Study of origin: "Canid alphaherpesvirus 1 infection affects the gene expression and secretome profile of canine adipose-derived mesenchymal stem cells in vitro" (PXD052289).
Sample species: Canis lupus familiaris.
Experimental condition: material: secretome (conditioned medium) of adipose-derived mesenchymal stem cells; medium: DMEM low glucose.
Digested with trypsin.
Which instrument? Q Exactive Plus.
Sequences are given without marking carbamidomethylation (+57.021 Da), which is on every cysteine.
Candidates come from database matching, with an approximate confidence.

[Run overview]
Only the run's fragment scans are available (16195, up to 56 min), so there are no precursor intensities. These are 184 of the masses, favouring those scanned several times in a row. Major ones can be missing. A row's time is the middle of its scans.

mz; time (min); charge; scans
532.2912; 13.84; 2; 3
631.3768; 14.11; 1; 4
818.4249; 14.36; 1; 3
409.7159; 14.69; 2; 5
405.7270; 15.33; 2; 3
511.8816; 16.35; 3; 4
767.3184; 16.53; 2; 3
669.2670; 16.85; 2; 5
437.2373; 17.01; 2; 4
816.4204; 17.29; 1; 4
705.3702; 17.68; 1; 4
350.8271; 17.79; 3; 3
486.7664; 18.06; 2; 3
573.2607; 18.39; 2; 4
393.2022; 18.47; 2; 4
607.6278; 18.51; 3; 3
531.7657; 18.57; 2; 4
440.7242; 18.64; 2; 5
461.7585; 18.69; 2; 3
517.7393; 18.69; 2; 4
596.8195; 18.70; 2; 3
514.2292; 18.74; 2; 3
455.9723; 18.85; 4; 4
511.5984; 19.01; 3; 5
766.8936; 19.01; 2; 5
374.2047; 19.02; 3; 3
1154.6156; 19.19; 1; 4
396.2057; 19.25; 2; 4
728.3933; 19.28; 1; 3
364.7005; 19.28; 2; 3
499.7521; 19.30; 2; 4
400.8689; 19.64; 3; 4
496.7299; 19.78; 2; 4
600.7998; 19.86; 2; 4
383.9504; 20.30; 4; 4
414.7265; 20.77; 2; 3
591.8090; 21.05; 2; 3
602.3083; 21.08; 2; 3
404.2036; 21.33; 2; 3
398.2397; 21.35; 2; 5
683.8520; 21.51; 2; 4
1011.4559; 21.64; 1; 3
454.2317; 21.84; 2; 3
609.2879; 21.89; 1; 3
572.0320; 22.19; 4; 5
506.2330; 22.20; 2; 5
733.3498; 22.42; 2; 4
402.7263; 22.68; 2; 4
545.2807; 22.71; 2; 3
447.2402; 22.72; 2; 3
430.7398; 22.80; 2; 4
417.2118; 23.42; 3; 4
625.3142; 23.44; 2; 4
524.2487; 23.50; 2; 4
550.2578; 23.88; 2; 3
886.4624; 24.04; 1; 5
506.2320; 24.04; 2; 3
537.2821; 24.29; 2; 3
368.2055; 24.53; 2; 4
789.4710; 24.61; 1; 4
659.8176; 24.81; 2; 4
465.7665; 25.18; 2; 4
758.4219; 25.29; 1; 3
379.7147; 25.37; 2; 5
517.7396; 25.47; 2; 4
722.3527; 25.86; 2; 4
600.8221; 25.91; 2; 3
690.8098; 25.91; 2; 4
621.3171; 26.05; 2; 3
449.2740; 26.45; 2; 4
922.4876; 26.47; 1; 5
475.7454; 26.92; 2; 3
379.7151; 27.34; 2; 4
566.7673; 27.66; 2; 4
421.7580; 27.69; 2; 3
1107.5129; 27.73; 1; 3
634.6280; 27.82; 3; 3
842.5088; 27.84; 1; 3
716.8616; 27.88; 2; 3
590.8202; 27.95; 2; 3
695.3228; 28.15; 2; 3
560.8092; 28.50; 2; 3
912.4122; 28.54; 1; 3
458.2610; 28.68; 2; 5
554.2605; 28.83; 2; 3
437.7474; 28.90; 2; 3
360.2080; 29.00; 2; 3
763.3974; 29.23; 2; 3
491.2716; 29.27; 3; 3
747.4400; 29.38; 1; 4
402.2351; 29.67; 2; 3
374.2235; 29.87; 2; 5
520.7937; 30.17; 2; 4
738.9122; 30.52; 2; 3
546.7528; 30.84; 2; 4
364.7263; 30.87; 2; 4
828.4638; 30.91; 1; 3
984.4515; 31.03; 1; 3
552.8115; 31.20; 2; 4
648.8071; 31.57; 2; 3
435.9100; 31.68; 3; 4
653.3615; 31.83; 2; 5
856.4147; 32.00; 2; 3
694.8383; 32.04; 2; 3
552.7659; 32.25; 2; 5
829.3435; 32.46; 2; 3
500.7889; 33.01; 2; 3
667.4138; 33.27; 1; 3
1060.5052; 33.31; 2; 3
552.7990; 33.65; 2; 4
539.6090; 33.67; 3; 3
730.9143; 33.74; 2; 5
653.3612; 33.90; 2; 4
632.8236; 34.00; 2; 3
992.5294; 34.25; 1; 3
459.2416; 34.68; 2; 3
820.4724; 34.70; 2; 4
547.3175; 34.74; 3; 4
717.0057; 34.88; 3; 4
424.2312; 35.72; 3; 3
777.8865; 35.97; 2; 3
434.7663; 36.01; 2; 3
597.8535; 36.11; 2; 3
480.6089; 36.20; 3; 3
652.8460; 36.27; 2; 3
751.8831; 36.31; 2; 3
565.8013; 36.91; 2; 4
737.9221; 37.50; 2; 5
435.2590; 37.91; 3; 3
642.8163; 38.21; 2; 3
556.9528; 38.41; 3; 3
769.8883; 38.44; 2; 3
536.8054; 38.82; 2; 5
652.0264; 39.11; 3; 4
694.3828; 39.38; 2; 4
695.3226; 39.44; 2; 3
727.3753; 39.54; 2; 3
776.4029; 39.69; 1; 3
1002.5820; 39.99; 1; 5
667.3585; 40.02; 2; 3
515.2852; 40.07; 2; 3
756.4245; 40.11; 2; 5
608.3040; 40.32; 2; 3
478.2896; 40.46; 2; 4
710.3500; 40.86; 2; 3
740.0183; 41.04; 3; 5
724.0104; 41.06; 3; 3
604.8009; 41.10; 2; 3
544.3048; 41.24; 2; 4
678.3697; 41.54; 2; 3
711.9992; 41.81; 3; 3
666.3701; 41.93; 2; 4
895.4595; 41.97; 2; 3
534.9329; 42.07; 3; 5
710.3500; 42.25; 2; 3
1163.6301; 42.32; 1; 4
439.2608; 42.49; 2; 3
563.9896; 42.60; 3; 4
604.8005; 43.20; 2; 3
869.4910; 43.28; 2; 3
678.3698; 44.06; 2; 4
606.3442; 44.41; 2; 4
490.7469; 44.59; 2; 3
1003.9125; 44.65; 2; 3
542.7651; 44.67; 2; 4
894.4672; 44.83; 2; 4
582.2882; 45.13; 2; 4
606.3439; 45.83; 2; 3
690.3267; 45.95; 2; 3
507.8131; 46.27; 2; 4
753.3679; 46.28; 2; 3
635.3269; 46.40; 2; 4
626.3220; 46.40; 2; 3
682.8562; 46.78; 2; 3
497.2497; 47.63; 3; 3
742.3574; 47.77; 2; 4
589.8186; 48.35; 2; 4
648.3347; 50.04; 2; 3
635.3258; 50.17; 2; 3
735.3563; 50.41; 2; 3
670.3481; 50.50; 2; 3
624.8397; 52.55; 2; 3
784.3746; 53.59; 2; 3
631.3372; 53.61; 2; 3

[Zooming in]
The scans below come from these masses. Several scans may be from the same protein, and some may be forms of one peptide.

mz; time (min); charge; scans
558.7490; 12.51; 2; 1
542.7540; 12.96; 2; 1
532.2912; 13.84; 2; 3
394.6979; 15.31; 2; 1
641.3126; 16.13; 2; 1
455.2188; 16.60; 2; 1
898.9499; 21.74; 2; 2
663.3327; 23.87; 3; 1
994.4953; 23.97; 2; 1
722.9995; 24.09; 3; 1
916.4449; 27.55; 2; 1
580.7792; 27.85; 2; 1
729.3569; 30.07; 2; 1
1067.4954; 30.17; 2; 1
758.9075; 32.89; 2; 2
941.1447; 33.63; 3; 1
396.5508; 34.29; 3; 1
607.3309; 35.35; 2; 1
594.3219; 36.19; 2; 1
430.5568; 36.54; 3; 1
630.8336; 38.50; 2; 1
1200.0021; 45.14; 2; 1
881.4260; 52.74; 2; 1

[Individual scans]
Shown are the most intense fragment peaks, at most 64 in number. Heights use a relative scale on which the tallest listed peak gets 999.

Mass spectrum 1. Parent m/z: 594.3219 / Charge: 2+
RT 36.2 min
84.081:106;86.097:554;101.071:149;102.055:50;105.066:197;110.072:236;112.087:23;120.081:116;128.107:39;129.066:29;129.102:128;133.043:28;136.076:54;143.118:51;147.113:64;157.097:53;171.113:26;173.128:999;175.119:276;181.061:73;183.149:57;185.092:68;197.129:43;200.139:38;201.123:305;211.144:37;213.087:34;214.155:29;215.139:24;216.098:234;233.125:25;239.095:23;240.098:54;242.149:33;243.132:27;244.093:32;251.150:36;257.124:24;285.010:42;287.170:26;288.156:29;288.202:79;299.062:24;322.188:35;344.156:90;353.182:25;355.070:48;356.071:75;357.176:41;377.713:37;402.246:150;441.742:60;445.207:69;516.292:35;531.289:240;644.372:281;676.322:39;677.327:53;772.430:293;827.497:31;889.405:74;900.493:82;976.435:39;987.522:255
Identified fragments:
- 175.119: y(1)
- 288.202: y(2)
- 402.246: y(3)
- 531.289: y(4)
- 644.372: y(5)
- 772.430: y(6)
- 900.493: y(7)
- 987.522: y(8)
- 201.123: b(2)
- 288.156: b(3)
- 377.713: y(6)-H2O^2
- 441.742: y(7)-H2O^2
- 173.128: a(2)
- 214.155: int QI-CO
- 215.139: int IE-CO
- 216.098: int SQ
- 242.149: int QI
- 243.132: int IE
- 244.093: int EN
- 257.124: int QQ
- 344.156: int SQQ
- 357.176: int IEN
- 86.097: imm. L/I
- 101.071: imm. Q
- 102.055: imm. E
- 112.087: imm. R-NH3
Proposed peptide: SLSQQIENIR (prob. 0.99)

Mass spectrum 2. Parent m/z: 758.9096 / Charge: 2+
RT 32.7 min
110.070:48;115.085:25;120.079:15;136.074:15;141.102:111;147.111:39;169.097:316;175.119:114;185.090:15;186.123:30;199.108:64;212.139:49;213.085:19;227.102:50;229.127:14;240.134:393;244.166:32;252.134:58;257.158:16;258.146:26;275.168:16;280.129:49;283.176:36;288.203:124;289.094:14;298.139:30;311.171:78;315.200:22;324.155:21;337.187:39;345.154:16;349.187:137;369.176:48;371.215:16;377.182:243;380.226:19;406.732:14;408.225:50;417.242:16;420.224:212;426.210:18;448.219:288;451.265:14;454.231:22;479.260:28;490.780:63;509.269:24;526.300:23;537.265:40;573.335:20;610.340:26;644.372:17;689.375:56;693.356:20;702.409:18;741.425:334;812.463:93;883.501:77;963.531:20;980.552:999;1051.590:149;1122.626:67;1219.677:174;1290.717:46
Identified fragments:
- 175.119: y(1)
- 288.203: y(2)
- 417.242: y(3)
- 573.335: y(5)
- 644.372: y(6)
- 741.425: y(7)
- 812.463: y(8)
- 406.732: y(8)^2
- 883.501: y(9)
- 980.552: y(10)
- 490.780: y(10)^2
- 1051.590: y(11)
- 526.300: y(11)^2
- 1122.626: y(12)
- 1219.677: y(13)
- 610.340: y(13)^2
- 1290.717: y(14)
- 227.102: b(2)
- 298.139: b(3)
- 537.265: b(6)
- 963.531: y(10)-NH3
- 280.129: b(3)-H2O
- 377.182: b(4)-H2O
- 448.219: b(5)-H2O
- 199.108: a(2)
- 509.269: a(6)
- 141.102: int PA-CO
- 169.097: int PA
- 240.134: int APA
- 311.171: int APAA
- 337.187: int PAPA
- 408.225: int PAPAA
- 454.231: int PAGVE
- 479.260: int PAAPAA
Proposed peptide: EPAPAAPAAPAGVEIR (prob. 0.99)

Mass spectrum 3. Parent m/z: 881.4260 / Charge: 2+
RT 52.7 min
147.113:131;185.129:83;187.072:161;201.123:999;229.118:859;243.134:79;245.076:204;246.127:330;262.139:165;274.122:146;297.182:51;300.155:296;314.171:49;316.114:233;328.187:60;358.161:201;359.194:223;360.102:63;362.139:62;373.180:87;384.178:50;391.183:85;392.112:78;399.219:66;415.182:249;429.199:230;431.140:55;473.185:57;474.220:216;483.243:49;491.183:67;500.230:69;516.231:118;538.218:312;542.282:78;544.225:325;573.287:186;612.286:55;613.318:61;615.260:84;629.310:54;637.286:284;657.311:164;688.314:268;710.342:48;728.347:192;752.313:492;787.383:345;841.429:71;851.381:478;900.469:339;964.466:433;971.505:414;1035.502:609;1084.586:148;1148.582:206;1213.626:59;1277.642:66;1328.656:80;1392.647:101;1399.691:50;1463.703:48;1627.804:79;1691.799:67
Identified fragments: no ion series assigned
Proposed peptide: not identified

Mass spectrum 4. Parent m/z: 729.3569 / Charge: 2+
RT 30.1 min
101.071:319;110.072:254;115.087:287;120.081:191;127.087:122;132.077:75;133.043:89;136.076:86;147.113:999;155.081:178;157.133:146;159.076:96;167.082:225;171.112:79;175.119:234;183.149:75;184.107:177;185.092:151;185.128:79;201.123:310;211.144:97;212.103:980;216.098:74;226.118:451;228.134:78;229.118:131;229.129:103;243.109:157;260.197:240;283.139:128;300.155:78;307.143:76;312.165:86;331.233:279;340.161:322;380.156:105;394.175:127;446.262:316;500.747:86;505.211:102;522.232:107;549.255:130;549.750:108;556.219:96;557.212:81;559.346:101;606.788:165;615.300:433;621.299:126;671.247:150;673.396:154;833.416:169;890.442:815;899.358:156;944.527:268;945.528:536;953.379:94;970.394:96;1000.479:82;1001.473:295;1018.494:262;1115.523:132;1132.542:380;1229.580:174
Identified fragments:
- 147.113: y(1)
- 260.197: y(2)
- 331.233: y(3)
- 446.262: y(4)
- 559.346: y(5)
- 673.396: y(6)
- 833.416: y(7)
- 890.442: y(8)
- 1018.494: y(9)
- 1132.542: y(10)
- 1229.580: y(11)
- 615.300: y(11)^2
- 229.118: b(2)
- 899.358: b(8)
- 1000.479: y(9)-H2O
- 1001.473: y(9)-NH3
- 500.747: y(9)-H2O^2
- 1115.523: y(10)-NH3
- 606.788: y(11)-NH3^2
- 201.123: a(2)
- 157.133: int AI-CO
- 184.107: int PN-CO
- 185.128: int AI
- 212.103: int PN
- 228.134: int NL
- 243.109: int NQ
- 300.155: int LDA
- 340.161: int PNQ
- 557.212: int PNQGC
- 101.071: imm. Q
- 133.043: imm. C(cam)
Proposed peptide: IDPNQGCNLDAIK (prob. 0.99)

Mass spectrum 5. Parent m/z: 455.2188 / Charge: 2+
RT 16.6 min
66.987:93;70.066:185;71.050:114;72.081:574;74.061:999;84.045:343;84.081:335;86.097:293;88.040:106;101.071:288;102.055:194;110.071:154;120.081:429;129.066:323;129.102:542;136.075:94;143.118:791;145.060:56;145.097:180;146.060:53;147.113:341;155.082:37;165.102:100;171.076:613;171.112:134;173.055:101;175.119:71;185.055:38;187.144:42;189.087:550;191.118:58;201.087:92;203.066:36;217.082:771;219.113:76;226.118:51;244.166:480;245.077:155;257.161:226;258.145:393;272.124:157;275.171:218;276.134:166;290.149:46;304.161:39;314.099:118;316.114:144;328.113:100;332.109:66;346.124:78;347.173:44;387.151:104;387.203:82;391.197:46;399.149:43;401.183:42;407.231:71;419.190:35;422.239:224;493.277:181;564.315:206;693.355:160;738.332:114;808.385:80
Identified fragments:
- 147.113: y(1)
- 275.171: y(2)
- 422.239: y(3)
- 493.277: y(4)
- 564.315: y(5)
- 693.355: y(6)
- 808.385: y(7)
- 217.082: b(2)
- 346.124: b(3)
- 129.102: y(1)-H2O
- 257.161: y(2)-H2O
- 258.145: y(2)-NH3
- 328.113: b(3)-H2O
- 399.149: b(4)-H2O
- 74.061: a(1)
- 189.087: a(2)
- 272.124: int EAA
- 290.149: int AAF
- 316.114: int DEA
- 347.173: int AFQ
- 387.151: int DEAA
- 419.190: int EAAF
- 84.045: imm. E-H2O
- 84.081: imm. K-NH3
- 88.040: imm. D
- 101.071: imm. Q
- 102.055: imm. E
- 120.081: imm. F
Proposed peptide: TDEAAFQK (prob. 0.99)

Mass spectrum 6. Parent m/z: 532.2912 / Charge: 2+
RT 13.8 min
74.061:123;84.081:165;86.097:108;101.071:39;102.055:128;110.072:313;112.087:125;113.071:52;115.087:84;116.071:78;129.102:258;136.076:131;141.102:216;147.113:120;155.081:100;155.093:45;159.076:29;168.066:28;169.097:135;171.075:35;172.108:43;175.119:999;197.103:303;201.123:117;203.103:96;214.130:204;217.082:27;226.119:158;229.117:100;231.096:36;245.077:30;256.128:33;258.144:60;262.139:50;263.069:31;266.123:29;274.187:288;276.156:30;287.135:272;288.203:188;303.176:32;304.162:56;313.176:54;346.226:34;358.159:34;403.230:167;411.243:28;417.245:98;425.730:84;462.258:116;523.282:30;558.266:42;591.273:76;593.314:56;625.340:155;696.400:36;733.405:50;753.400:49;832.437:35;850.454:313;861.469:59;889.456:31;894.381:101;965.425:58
Identified fragments:
- 175.119: y(1)
- 303.176: y(3)
- 625.340: y(7)
- 313.176: y(7)^2
- 753.400: y(9)
- 850.454: y(10)
- 425.730: y(10)^2
- 214.130: b(2)
- 593.314: b(7)
- 889.456: b(11)
- 197.103: b(2)-NH3
- 861.469: a(11)
- 523.282: prec-H2O^2
- 226.119: int PGA
- 112.087: imm. R-NH3
Proposed peptide: GRPGAPGPAGAR (prob. 0.99)

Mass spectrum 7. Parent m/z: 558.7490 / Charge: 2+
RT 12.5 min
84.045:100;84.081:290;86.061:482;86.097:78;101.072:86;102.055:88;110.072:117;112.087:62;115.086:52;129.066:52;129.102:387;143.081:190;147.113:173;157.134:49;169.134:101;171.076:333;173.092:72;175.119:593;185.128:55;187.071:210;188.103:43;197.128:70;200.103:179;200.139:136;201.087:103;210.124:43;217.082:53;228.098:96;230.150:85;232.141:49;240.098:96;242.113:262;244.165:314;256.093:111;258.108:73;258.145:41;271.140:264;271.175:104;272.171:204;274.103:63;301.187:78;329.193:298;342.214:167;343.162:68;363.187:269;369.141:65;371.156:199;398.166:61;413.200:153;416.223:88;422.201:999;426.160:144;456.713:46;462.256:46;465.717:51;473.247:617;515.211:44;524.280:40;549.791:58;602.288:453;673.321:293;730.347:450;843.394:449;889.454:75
Identified fragments:
- 175.119: y(1)
- 232.141: y(2)
- 329.193: y(3)
- 416.223: y(4)
- 473.247: y(5)
- 602.288: y(6)
- 673.321: y(7)
- 730.347: y(8)
- 843.394: y(9)
- 422.201: y(9)^2
- 465.717: y(10)^2
- 187.071: b(2)
- 274.103: b(3)
- 515.211: b(6)
- 413.200: y(9)-H2O^2
- 456.713: y(10)-H2O^2
- 256.093: b(3)-H2O
- 369.141: b(4)-H2O
- 426.160: b(5)-H2O
- 102.055: a(1)
- 101.072: int GA-CO
- 129.066: int GA
- 143.081: int P(ox)G-CO
- 171.076: int P(ox)G
- 173.092: int SP(ox)-CO
- 201.087: int SP(ox)
- 240.098: int GSP(ox)-H2O
- 242.113: int P(ox)GA
- 258.108: int GSP(ox)
- 371.156: int P(ox)GAE
- 84.045: imm. E-H2O
- 112.087: imm. R-NH3
Proposed peptide: EGSP(ox)GAEGSPGR (prob. 0.75); alternatively other (prob. 0.25)

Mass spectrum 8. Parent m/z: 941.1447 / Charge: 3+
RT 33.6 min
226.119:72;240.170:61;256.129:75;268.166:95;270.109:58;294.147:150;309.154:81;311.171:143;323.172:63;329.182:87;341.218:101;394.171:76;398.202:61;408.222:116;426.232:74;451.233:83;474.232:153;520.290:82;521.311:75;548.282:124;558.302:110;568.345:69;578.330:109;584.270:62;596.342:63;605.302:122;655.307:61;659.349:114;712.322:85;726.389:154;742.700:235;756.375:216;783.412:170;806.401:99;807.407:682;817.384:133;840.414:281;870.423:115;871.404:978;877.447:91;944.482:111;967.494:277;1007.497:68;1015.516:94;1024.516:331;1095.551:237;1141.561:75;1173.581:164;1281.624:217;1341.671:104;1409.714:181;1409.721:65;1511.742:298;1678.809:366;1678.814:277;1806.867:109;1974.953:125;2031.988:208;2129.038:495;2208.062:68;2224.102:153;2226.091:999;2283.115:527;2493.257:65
Identified fragments:
- 558.302: y(6)
- 726.389: y(8)
- 783.412: y(9)
- 967.494: y(11)
- 1024.516: y(12)
- 1095.551: y(13)
- 548.282: y(13)^2
- 1281.624: y(15)
- 1409.714: y(16)
- 1678.814: y(19)
- 1806.867: y(21)
- 1974.953: y(23)
- 2031.988: y(24)
- 2129.038: y(25)
- 2226.091: y(26)
- 2283.115: y(27)
- 2493.257: y(29)
- 329.182: b(4)
- 426.232: b(5)
- 596.342: b(7)
- 1007.497: y(12)-NH3
- 2208.062: y(26)-H2O
- 311.171: b(4)-H2O
- 408.222: b(5)-H2O
- 521.311: b(6)-H2O
- 578.330: b(7)-H2O
- 568.345: a(7)
- 226.119: int GPA
- 256.129: int TGP
- 268.166: int GPI
- 270.109: int PGD
- 309.154: int GPPG
- 323.172: int PGPA
- 398.202: int PGDK
- 451.233: int PGPAGA
- 584.270: int PGDKGE
Proposed peptide: GLTGPIGPPGPAGAPGDKGEAGPSGPAGPTGAR (prob. 0.99)

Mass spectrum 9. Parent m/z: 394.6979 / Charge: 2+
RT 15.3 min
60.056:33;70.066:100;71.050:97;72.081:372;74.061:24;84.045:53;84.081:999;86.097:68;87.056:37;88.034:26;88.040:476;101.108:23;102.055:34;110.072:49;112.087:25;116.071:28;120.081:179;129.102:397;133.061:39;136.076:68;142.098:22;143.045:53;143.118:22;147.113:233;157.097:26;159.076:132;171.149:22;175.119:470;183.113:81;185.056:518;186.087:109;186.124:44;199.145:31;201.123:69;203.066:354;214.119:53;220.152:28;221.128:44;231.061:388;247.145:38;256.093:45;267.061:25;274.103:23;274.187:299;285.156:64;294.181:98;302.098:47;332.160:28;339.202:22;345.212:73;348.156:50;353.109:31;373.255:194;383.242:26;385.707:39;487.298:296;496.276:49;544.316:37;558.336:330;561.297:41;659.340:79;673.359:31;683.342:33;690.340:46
Identified fragments:
- 175.119: y(1)
- 274.187: y(2)
- 373.255: y(3)
- 487.298: y(4)
- 558.336: y(5)
- 673.359: y(6)
- 231.061: b(2)
- 302.098: b(3)
- 88.040: a(1)
- 203.066: a(2)
- 274.103: a(3)
- 171.149: int VV-CO
- 186.087: int AN
- 186.124: int NV-CO
- 199.145: int VV
- 214.119: int NV
- 285.156: int ANV
- 72.081: imm. V
- 87.056: imm. N
- 112.087: imm. R-NH3
Proposed peptide: DDANVVR (prob. 0.99)

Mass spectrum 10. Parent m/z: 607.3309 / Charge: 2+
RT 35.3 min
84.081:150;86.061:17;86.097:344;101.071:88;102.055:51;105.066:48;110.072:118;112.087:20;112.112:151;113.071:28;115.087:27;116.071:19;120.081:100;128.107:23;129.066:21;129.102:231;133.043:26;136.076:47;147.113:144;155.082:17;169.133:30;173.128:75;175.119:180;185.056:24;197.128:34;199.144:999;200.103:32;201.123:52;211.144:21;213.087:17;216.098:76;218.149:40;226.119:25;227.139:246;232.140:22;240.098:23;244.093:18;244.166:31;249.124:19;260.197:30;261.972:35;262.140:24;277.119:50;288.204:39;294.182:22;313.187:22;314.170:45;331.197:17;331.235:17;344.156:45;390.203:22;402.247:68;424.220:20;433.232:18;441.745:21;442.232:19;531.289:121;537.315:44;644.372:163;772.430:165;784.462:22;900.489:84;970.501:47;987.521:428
Relative to scan 1, this peptide measures about 26.02 Da heavier. Recurring here: that scan's y(1), y(2), y(3), y(4), y(5), y(6), y(7) and y(8). Moved by the same mass: scan 1's b(2) to 227.139, b(3) to 314.170.
Identified fragments:
- 175.119: y(1)
- 288.204: y(2)
- 402.247: y(3)
- 531.289: y(4)
- 644.372: y(5)
- 772.430: y(6)
- 900.489: y(7)
- 987.521: y(8)
- 227.139: b(2)
- 314.170: b(3)
- 442.232: b(4)
- 441.745: y(7)-H2O^2
- 970.501: y(8)-NH3
- 424.220: b(4)-H2O
- 86.061: a(1)
- 199.144: a(2)
- 173.128: int LS-CO
- 201.123: int LS
- 216.098: int SQ
- 244.093: int EN
- 344.156: int SQQ
- 86.097: imm. L/I
- 101.071: imm. Q
- 102.055: imm. E
- 112.087: imm. R-NH3
Proposed peptide: (+26)-SLSQQIENIR (prob. 0.75); alternatively other (prob. 0.25)

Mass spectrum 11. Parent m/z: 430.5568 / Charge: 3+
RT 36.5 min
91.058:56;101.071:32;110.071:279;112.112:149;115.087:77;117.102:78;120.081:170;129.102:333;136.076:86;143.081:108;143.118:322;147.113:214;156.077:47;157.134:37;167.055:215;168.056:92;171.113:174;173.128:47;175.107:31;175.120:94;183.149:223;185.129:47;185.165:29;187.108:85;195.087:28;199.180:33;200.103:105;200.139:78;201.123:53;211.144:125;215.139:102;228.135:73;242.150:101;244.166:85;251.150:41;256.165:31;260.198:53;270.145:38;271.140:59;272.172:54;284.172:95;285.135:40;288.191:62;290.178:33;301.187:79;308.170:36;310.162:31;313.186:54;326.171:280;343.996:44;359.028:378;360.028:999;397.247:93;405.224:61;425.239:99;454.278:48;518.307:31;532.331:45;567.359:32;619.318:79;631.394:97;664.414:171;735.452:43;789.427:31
Identified fragments:
- 147.113: y(1)
- 284.172: y(2)
- 619.318: y(5)
- 310.162: y(5)^2
- 211.144: b(2)
- 326.171: b(3)
- 425.239: b(4)
- 129.102: y(1)-H2O
- 183.149: a(2)
- 397.247: a(4)
- 110.071: imm. H
- 120.081: imm. F
Proposed peptide: (+26)-ALDVM(ox)VSTFHK (prob. 0.85); alternatively other (prob. 0.15)

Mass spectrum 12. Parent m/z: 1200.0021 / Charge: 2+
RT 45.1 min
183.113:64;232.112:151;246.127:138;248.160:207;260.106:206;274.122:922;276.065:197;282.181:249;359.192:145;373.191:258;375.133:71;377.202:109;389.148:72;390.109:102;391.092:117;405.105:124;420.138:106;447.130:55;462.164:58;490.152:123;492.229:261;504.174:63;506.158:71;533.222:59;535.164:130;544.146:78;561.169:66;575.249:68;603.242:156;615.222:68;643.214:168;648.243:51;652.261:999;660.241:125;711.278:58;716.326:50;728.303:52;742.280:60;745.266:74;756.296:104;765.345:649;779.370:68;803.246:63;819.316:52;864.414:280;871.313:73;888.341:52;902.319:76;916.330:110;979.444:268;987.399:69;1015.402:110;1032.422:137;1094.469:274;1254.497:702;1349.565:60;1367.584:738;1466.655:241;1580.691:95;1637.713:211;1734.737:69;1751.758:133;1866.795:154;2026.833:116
Identified fragments:
- 248.160: y(2)
- 377.202: y(3)
- 492.229: y(4)
- 652.261: y(5)
- 765.345: y(6)
- 864.414: y(7)
- 979.444: y(8)
- 1094.469: y(9)
- 1254.497: y(10)
- 1367.584: y(11)
- 1466.655: y(12)
- 1580.691: y(13)
- 1637.713: y(14)
- 1751.758: y(15)
- 1866.795: y(16)
- 2026.833: y(17)
- 274.122: b(2)
- 373.191: b(3)
- 533.222: b(4)
- 648.243: b(5)
- 819.316: b(7)
- 1032.422: b(9)
- 359.192: y(3)-H2O
- 1349.565: y(11)-H2O
- 1734.737: y(15)-NH3
- 745.266: b(6)-NH3
- 916.330: b(8)-NH3
- 1015.402: b(9)-NH3
- 246.127: a(2)
- 232.112: int CV-CO
- 260.106: int CV
- 276.065: int CD
- 375.133: int VCD
- 389.148: int LCD
- 390.109: int CDN
- 391.092: int CDD
- 405.105: int CDE
- 420.138: int CVC
- 447.130: int CDNG
- 504.174: int LCDD
- 506.158: int CDET
- 535.164: int CVCD
Proposed peptide: ICVCDNGNVLCDDVICDETK (prob. 0.99)

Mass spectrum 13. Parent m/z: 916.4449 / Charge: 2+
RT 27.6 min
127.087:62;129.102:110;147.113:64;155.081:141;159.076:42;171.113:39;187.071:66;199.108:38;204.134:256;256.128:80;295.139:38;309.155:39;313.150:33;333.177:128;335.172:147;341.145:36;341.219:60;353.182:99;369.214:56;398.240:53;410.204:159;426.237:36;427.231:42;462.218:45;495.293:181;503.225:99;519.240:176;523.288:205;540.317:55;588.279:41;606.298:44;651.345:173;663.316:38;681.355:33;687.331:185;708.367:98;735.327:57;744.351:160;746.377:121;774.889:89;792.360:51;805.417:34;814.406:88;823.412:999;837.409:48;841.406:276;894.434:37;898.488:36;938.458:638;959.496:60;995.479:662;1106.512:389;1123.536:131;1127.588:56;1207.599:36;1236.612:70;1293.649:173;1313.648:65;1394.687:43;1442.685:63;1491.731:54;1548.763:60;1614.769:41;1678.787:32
Identified fragments:
- 147.113: y(1)
- 204.134: y(2)
- 333.177: y(3)
- 462.218: y(4)
- 519.240: y(5)
- 687.331: y(7)
- 744.351: y(8)
- 841.406: y(9)
- 938.458: y(10)
- 995.479: y(11)
- 1123.536: y(12)
- 1236.612: y(13)
- 1293.649: y(14)
- 1394.687: y(15)
- 1491.731: y(16)
- 746.377: y(16)^2
- 1548.763: y(17)
- 774.889: y(17)^2
- 823.412: y(18)^2
- 187.071: b(2)
- 341.145: b(4)
- 837.409: b(9)
- 894.434: b(10)
- 1313.648: b(15)
- 129.102: y(1)-H2O
- 1106.512: y(12)-NH3
- 814.406: y(18)-H2O^2
- 159.076: a(2)
- 256.128: a(3)
- 313.150: a(4)
- 127.087: int PG-CO
- 155.081: int PG
- 171.113: int GI
- 199.108: int PT
- 309.155: int GPPG
- 353.182: int PGPT
- 369.214: int PTGI
- 410.204: int PGPTG
- 523.288: int PGPTGI
Proposed peptide: GEPGPTGIQGPPGPAGEEGK (prob. 0.99)

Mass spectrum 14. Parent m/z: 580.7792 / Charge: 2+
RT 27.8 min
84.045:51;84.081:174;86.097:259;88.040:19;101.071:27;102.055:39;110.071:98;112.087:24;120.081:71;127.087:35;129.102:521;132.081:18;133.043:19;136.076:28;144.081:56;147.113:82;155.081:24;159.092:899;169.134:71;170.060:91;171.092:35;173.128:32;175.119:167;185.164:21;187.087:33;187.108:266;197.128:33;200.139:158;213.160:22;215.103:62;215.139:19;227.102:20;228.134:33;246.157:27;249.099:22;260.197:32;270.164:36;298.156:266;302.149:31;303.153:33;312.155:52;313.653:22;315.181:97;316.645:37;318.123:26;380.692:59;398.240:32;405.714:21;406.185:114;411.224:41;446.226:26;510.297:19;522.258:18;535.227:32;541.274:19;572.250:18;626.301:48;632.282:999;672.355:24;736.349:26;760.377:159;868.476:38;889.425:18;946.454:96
Identified fragments:
- 175.119: y(1)
- 406.185: y(3)
- 535.227: y(4)
- 632.282: y(5)
- 316.645: y(5)^2
- 760.377: y(6)
- 380.692: y(6)^2
- 946.454: y(7)
- 215.103: b(2)
- 318.123: y(2)-NH3
- 88.040: a(1)
- 187.108: a(2)
- 227.102: int PE
- 315.181: int WK
- 541.274: int WKPE
- 84.045: imm. E-H2O
- 84.081: imm. K-NH3
- 102.055: imm. E
- 112.087: imm. R-NH3
- 133.043: imm. C(cam)
- 159.092: imm. W
Proposed peptide: DVWKPEACR (prob. 0.99)

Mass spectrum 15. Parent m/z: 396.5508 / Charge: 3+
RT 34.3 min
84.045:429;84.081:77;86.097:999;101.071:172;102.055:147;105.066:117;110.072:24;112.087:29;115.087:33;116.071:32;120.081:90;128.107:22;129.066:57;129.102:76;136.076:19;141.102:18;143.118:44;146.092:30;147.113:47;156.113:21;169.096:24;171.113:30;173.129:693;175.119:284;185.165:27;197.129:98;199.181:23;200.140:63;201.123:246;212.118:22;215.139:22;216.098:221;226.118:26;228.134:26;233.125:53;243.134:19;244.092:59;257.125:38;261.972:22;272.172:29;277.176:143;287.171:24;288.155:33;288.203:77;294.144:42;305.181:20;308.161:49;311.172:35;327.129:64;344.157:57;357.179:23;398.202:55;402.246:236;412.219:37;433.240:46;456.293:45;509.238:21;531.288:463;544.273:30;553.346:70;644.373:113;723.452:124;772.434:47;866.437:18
The same neutral mass as scan 1, at another charge, but 2 min earlier. The peaks in common include scan 1's b(2), b(3), y(1), y(2), y(3), y(4), y(5) and y(6).
Identified fragments:
- 175.119: y(1)
- 288.203: y(2)
- 402.246: y(3)
- 531.288: y(4)
- 644.373: y(5)
- 772.434: y(6)
- 201.123: b(2)
- 288.155: b(3)
- 544.273: b(5)
- 398.202: b(4)-H2O
- 173.129: a(2)
- 200.140: int NI-CO
- 215.139: int IE-CO
- 216.098: int SQ
- 228.134: int NI
- 243.134: int IE
- 244.092: int EN
- 257.125: int QQ
- 344.157: int SQQ
- 357.179: int IEN
- 84.045: imm. E-H2O
- 86.097: imm. L/I
- 101.071: imm. Q
- 102.055: imm. E
- 112.087: imm. R-NH3
Proposed peptide: SLSQQIENIR (prob. 0.99)

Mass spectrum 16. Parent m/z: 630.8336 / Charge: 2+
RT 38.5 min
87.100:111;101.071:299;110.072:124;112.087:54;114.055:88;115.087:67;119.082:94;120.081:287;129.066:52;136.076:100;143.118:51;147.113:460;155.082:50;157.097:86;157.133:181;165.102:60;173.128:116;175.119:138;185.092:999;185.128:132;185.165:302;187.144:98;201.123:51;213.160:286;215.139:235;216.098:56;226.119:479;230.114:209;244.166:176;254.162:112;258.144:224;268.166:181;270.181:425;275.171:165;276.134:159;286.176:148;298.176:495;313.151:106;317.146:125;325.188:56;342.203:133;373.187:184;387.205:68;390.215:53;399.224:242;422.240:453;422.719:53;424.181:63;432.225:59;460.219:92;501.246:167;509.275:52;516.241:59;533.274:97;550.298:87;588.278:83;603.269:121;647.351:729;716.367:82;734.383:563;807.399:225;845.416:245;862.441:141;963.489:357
Identified fragments:
- 147.113: y(1)
- 275.171: y(2)
- 422.240: y(3)
- 550.298: y(4)
- 647.351: y(5)
- 734.383: y(6)
- 862.441: y(7)
- 963.489: y(8)
- 114.055: b(1)
- 185.092: b(2)
- 298.176: b(3)
- 399.224: b(4)
- 258.144: y(2)-NH3
- 533.274: y(4)-NH3
- 716.367: y(6)-H2O
- 845.416: y(7)-NH3
- 422.719: y(7)-H2O^2
- 509.275: b(5)-H2O
- 157.097: a(2)
- 270.181: a(3)
- 157.133: int AL-CO
- 185.128: int AL
- 187.144: int LT-CO
- 215.139: int LT
- 216.098: int QS
- 226.119: int PQ
- 230.114: int TQ
- 268.166: int ALT-H2O
- 276.134: int QF
- 286.176: int ALT
- 313.151: int QSP
- 317.146: int TQS
- 373.187: int PQF
- 460.219: int SPQF
- 501.246: int PQFQ
- 101.071: imm. Q
- 120.081: imm. F
Proposed peptide: (ac)-AALTQSPQFQK (prob. 0.99)

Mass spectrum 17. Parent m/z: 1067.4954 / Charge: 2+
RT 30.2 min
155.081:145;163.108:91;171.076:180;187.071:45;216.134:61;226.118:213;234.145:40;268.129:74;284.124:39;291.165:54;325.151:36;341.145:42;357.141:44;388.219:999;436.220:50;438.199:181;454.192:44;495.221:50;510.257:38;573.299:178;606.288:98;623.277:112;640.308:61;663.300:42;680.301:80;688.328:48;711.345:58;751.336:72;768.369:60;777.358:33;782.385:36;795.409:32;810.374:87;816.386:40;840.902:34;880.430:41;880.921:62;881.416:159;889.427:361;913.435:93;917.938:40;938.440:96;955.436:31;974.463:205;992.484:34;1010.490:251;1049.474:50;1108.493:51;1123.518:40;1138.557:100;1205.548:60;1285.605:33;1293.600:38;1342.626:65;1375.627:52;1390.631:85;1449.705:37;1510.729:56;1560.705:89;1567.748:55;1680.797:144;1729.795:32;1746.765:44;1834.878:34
Identified fragments: no ion series assigned
Proposed peptide: no confident match

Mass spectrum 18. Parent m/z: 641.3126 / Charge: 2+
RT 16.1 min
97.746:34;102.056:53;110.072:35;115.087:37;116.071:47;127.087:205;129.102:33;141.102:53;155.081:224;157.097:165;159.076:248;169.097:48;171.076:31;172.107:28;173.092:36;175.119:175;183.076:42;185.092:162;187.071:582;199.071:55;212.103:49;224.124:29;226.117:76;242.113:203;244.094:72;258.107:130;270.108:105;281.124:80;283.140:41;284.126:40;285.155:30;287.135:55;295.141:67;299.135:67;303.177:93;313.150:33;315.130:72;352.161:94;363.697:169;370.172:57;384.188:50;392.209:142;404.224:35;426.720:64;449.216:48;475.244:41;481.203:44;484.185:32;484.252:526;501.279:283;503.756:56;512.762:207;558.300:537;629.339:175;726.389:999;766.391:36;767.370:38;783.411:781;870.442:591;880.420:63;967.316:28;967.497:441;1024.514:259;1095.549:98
Relative to scan 8, the neutral mass is about 1539.80 Da lighter. Recurring here: scan 8's y(6), y(8), y(9), y(11), y(12) and y(13).
Identified fragments:
- 175.119: y(1)
- 303.177: y(3)
- 404.224: y(4)
- 501.279: y(5)
- 558.300: y(6)
- 629.339: y(7)
- 726.389: y(8)
- 363.697: y(8)^2
- 783.411: y(9)
- 392.209: y(9)^2
- 870.442: y(10)
- 967.497: y(11)
- 484.252: y(11)^2
- 1024.514: y(12)
- 512.762: y(12)^2
- 1095.549: y(13)
- 187.071: b(2)
- 258.107: b(3)
- 315.130: b(4)
- 766.391: y(9)-NH3
- 426.720: y(10)-H2O^2
- 475.244: y(11)-H2O^2
- 503.756: y(12)-H2O^2
- 481.203: b(6)-H2O
- 159.076: a(2)
- 287.135: a(4)
- 127.087: int GP-CO
- 141.102: int PA-CO
- 155.081: int GP
- 157.097: int PS-CO
- 169.097: int PA
- 185.092: int PS
- 226.117: int AGP
- 242.113: int GPS
- 283.140: int GPAG
- 299.135: int GPSG
- 313.150: int AGPS
- 102.056: imm. E
Proposed peptide: GEAGPSGPAGPTGAR (prob. 0.99)

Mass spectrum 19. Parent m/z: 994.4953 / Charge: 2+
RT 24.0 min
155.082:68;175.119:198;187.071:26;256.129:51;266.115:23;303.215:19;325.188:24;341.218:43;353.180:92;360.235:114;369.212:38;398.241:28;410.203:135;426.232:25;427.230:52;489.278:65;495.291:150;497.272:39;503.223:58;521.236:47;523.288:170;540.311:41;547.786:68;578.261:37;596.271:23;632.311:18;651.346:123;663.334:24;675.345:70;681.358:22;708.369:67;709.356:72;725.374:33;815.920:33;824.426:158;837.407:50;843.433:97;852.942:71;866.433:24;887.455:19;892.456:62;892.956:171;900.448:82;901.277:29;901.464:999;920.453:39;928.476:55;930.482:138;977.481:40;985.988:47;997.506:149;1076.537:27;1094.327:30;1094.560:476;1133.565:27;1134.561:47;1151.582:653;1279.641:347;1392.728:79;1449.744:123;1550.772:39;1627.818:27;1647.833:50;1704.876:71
Against scan 13, the neutral mass is about 156.10 Da heavier. The peaks in common include scan 13's b(2) and b(9). Shifted by that mass: that scan's y(1) to 303.215 (y(2) here), y(2) to 360.235 (y(3) here), y(3) to 489.278 (y(4) here), y(5) to 675.345 (y(6) here), y(7) to 843.433 (y(8) here).
Identified fragments:
- 175.119: y(1)
- 303.215: y(2)
- 360.235: y(3)
- 489.278: y(4)
- 675.345: y(6)
- 843.433: y(8)
- 900.448: y(9)
- 997.506: y(10)
- 1094.560: y(11)
- 547.786: y(11)^2
- 1151.582: y(12)
- 1279.641: y(13)
- 1392.728: y(14)
- 1449.744: y(15)
- 725.374: y(15)^2
- 1550.772: y(16)
- 1647.833: y(17)
- 824.426: y(17)^2
- 1704.876: y(18)
- 852.942: y(18)^2
- 901.464: y(19)^2
- 187.071: b(2)
- 596.271: b(7)
- 709.356: b(8)
- 837.407: b(9)
- 1076.537: y(11)-H2O
- 1133.565: y(12)-H2O
- 1134.561: y(12)-NH3
- 815.920: y(17)-NH3^2
- 892.456: y(19)-H2O^2
- 892.956: y(19)-NH3^2
- 266.115: b(3)-H2O
- 521.236: b(6)-H2O
- 578.261: b(7)-H2O
- 256.129: a(3)
- 681.358: a(8)
- 985.988: prec-NH3^2
- 155.082: int PG
- 353.180: int PGPT
- 369.212: int PTGI
- 410.203: int PGPTG
- 497.272: int PTGIQ
- 523.288: int PGPTGI
Proposed peptide: GEPGPTGIQGPPGPAGEEGKR (prob. 0.99)

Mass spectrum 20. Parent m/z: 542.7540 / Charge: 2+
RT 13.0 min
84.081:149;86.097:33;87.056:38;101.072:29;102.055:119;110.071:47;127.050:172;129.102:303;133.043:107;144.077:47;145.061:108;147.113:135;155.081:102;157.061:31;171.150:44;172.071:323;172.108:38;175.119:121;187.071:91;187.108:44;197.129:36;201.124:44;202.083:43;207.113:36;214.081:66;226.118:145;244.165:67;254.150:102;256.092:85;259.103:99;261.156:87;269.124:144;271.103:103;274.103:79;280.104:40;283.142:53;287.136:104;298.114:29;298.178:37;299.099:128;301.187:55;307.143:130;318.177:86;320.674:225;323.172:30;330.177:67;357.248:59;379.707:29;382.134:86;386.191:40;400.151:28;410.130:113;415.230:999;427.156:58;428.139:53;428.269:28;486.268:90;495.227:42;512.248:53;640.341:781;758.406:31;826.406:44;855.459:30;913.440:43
Identified fragments:
- 147.113: y(1)
- 261.156: y(2)
- 318.177: y(3)
- 415.230: y(4)
- 486.268: y(5)
- 640.341: y(7)
- 320.674: y(7)^2
- 826.406: y(9)
- 913.440: y(10)
- 172.071: b(2)
- 259.103: b(3)
- 129.102: y(1)-H2O
- 298.114: b(4)-H2O
- 299.099: b(4)-NH3
- 427.156: b(5)-H2O
- 428.139: b(5)-NH3
- 144.077: a(2)
- 127.050: int SG-H2O
- 145.061: int SG
- 155.081: int PG
- 187.071: int GE
- 202.083: int NS
- 226.118: int PGA
- 256.092: int SGE-H2O
- 269.124: int PGN
- 274.103: int SGE
- 283.142: int GAPG
- 323.172: int PGAP
- 84.081: imm. K-NH3
- 87.056: imm. N
- 102.055: imm. E
Proposed peptide: GNSGEPGAPGNK (prob. 0.99)

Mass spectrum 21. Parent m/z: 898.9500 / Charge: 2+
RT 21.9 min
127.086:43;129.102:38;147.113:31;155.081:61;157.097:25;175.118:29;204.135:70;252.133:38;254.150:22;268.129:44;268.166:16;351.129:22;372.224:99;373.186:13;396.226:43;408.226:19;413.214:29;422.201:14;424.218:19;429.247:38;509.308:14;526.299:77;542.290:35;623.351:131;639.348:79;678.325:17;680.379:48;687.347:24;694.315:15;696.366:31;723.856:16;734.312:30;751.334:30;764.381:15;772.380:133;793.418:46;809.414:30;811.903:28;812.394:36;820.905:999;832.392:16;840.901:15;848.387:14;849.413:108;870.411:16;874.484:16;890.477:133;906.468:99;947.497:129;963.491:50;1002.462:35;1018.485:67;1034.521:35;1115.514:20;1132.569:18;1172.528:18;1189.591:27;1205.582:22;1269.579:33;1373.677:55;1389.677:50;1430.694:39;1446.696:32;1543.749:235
Identified fragments:
- 147.113: y(1)
- 204.135: y(2)
- 372.224: y(4)
- 429.247: y(5)
- 526.299: y(6)
- 623.351: y(7)
- 680.379: y(8)
- 793.418: y(9)
- 890.477: y(10)
- 947.497: y(11)
- 1132.569: y(13)
- 1189.591: y(14)
- 1373.677: y(16)
- 687.347: y(16)^2
- 1430.694: y(17)
- 1543.749: y(18)
- 772.380: y(18)^2
- 820.905: y(19)^2
- 849.413: y(20)^2
- 157.097: b(2)
- 254.150: b(3)
- 424.218: b(5)
- 811.903: y(19)-H2O^2
- 812.394: y(19)-NH3^2
- 840.901: y(20)-NH3^2
- 832.392: b(10)-H2O
- 129.102: a(2)
- 396.226: a(5)
- 127.086: int GP-CO
- 155.081: int GP
- 252.133: int GPP
- 268.129: int GPP(ox)
- 422.201: int P(ox)GPPG
Proposed peptide: VGPP(ox)GPSGNAGPP(ox)GPPGPAGK (prob. 0.50); alternatively VGPP(ox)GPSGNAGPPGPP(ox)GPAGK (prob. 0.15); alternatively other (prob. 0.35)
The fragments leave the site open.

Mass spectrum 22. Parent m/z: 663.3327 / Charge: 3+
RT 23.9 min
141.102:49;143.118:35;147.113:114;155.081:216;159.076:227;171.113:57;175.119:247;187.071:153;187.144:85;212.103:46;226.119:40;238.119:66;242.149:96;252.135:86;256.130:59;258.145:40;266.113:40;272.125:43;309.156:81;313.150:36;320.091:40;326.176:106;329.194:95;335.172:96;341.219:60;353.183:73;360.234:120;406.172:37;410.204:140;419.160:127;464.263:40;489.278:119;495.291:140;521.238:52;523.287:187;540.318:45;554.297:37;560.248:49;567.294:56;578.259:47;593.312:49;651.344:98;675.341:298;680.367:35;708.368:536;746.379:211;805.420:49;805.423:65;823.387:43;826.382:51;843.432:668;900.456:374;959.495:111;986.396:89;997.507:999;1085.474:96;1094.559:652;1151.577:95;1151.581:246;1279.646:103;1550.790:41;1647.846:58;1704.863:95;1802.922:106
Same neutral mass as scan 19, at another charge and at about the same time. Shared peaks include scan 19's y(9), y(10), y(11), y(12), y(13), y(16), y(17) and y(18).
Identified fragments:
- 175.119: y(1)
- 360.234: y(3)
- 489.278: y(4)
- 675.341: y(6)
- 746.379: y(7)
- 843.432: y(8)
- 900.456: y(9)
- 997.507: y(10)
- 1094.559: y(11)
- 1151.581: y(12)
- 1279.646: y(13)
- 1550.790: y(16)
- 1647.846: y(17)
- 1704.863: y(18)
- 187.071: b(2)
- 567.294: y(12)-H2O^2
- 266.113: b(3)-H2O
- 521.238: b(6)-H2O
- 578.259: b(7)-H2O
- 159.076: a(2)
- 256.130: a(3)
- 143.118: int GI-CO
- 155.081: int PG
- 171.113: int GI
- 226.119: int GPA
- 242.149: int IQ
- 252.135: int PGP
- 309.156: int GPPG
- 313.150: int GPTG
- 353.183: int PGPT
- 410.204: int PGPTG
- 523.287: int PGPTGI
- 554.297: int PTGIQG
Proposed peptide: GEPGPTGIQGPPGPAGEEGKR (prob. 0.99)

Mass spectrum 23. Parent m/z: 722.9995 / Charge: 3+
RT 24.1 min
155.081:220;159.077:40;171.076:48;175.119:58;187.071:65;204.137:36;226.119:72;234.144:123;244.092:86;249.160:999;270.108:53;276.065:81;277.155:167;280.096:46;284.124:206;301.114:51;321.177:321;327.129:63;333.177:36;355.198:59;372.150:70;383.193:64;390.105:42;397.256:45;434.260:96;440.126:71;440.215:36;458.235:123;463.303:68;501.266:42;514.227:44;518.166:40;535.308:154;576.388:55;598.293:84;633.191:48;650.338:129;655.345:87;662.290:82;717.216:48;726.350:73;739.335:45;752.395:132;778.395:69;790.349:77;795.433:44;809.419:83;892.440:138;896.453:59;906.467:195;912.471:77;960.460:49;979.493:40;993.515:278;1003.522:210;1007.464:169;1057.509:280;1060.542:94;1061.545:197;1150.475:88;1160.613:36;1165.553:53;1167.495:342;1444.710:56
Identified fragments:
- 175.119: y(1)
- 458.235: y(4)
- 662.290: y(6)
- 790.349: y(7)
- 960.460: y(9)
- 1057.509: y(10)
- 244.092: b(3)
- 301.114: b(4)
- 372.150: b(5)
- 598.293: y(6)-CH4SO
- 726.350: y(7)-CH4SO
- 896.453: y(9)-CH4SO
- 993.515: y(10)-CH4SO
Proposed peptide: GDAGAPGAP(ox)GSQGAPGLQGM(ox)PGER (prob. 0.20); alternatively GDAGAP(ox)GAPGSQGAPGLQGM(ox)PGER (prob. 0.15); alternatively other (prob. 0.65)
The fragments leave the site open.

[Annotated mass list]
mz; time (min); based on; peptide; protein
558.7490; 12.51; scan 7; EGSP(ox)GAEGSPGR (uncertain); COL1A1, if the peptide is right
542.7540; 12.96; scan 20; GNSGEPGAPGNK; COL1A1
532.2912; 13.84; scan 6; GRPGAPGPAGAR; COL1A1
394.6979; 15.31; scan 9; DDANVVR; COL1A1
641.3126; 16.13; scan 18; GEAGPSGPAGPTGAR; COL1A1
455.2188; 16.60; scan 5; TDEAAFQK; S100A4
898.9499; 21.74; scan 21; VGPP(ox)GPSGNAGPP(ox)GPPGPAGK (only a guess); COL1A1, if the peptide is right
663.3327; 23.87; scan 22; GEPGPTGIQGPPGPAGEEGKR; COL1A1
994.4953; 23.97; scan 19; GEPGPTGIQGPPGPAGEEGKR; COL1A1
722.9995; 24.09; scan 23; GDAGAPGAP(ox)GSQGAPGLQGM(ox)PGER (only a guess); COL1A1, if the peptide is right
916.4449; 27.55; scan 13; GEPGPTGIQGPPGPAGEEGK; COL1A1
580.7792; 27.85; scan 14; DVWKPEACR; COL1A1
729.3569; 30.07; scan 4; IDPNQGCNLDAIK; COL1A1
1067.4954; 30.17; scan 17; not assigned; -
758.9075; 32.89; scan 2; EPAPAAPAAPAGVEIR; DPYSL3
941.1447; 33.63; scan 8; GLTGPIGPPGPAGAPGDKGEAGPSGPAGPTGAR; COL1A1
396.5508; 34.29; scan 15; SLSQQIENIR; COL1A1
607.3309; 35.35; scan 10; (+26)-SLSQQIENIR (uncertain); COL1A1, if the peptide is right
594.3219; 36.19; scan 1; SLSQQIENIR; COL1A1
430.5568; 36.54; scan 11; (+26)-ALDVM(ox)VSTFHK; S100A4
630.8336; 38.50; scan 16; (ac)-AALTQSPQFQK; GPI
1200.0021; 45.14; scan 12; ICVCDNGNVLCDDVICDETK; COL1A1
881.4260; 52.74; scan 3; not assigned; -

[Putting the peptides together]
- Scans 1, 4, 6, 8, 9, 12, 13, 14, 15, 18, 19, 20 and 22: 11 peptides of Collagen alpha-1(I) chain (COL1A1, Q9XSJ7). These scans cover residues 47-75, 307-318, 427-438, 445-465, 760-792, 1215-1221, 1233-1242 and 1272-1284 of its 1460 residues. Scans 7, 10, 21 and 23 may belong here too.
- Scans 5 and 11: 2 peptides of Protein S100-A4 (S100A4, Q9TV56). These scans cover residues 8-18 and 50-57 of its 101 residues.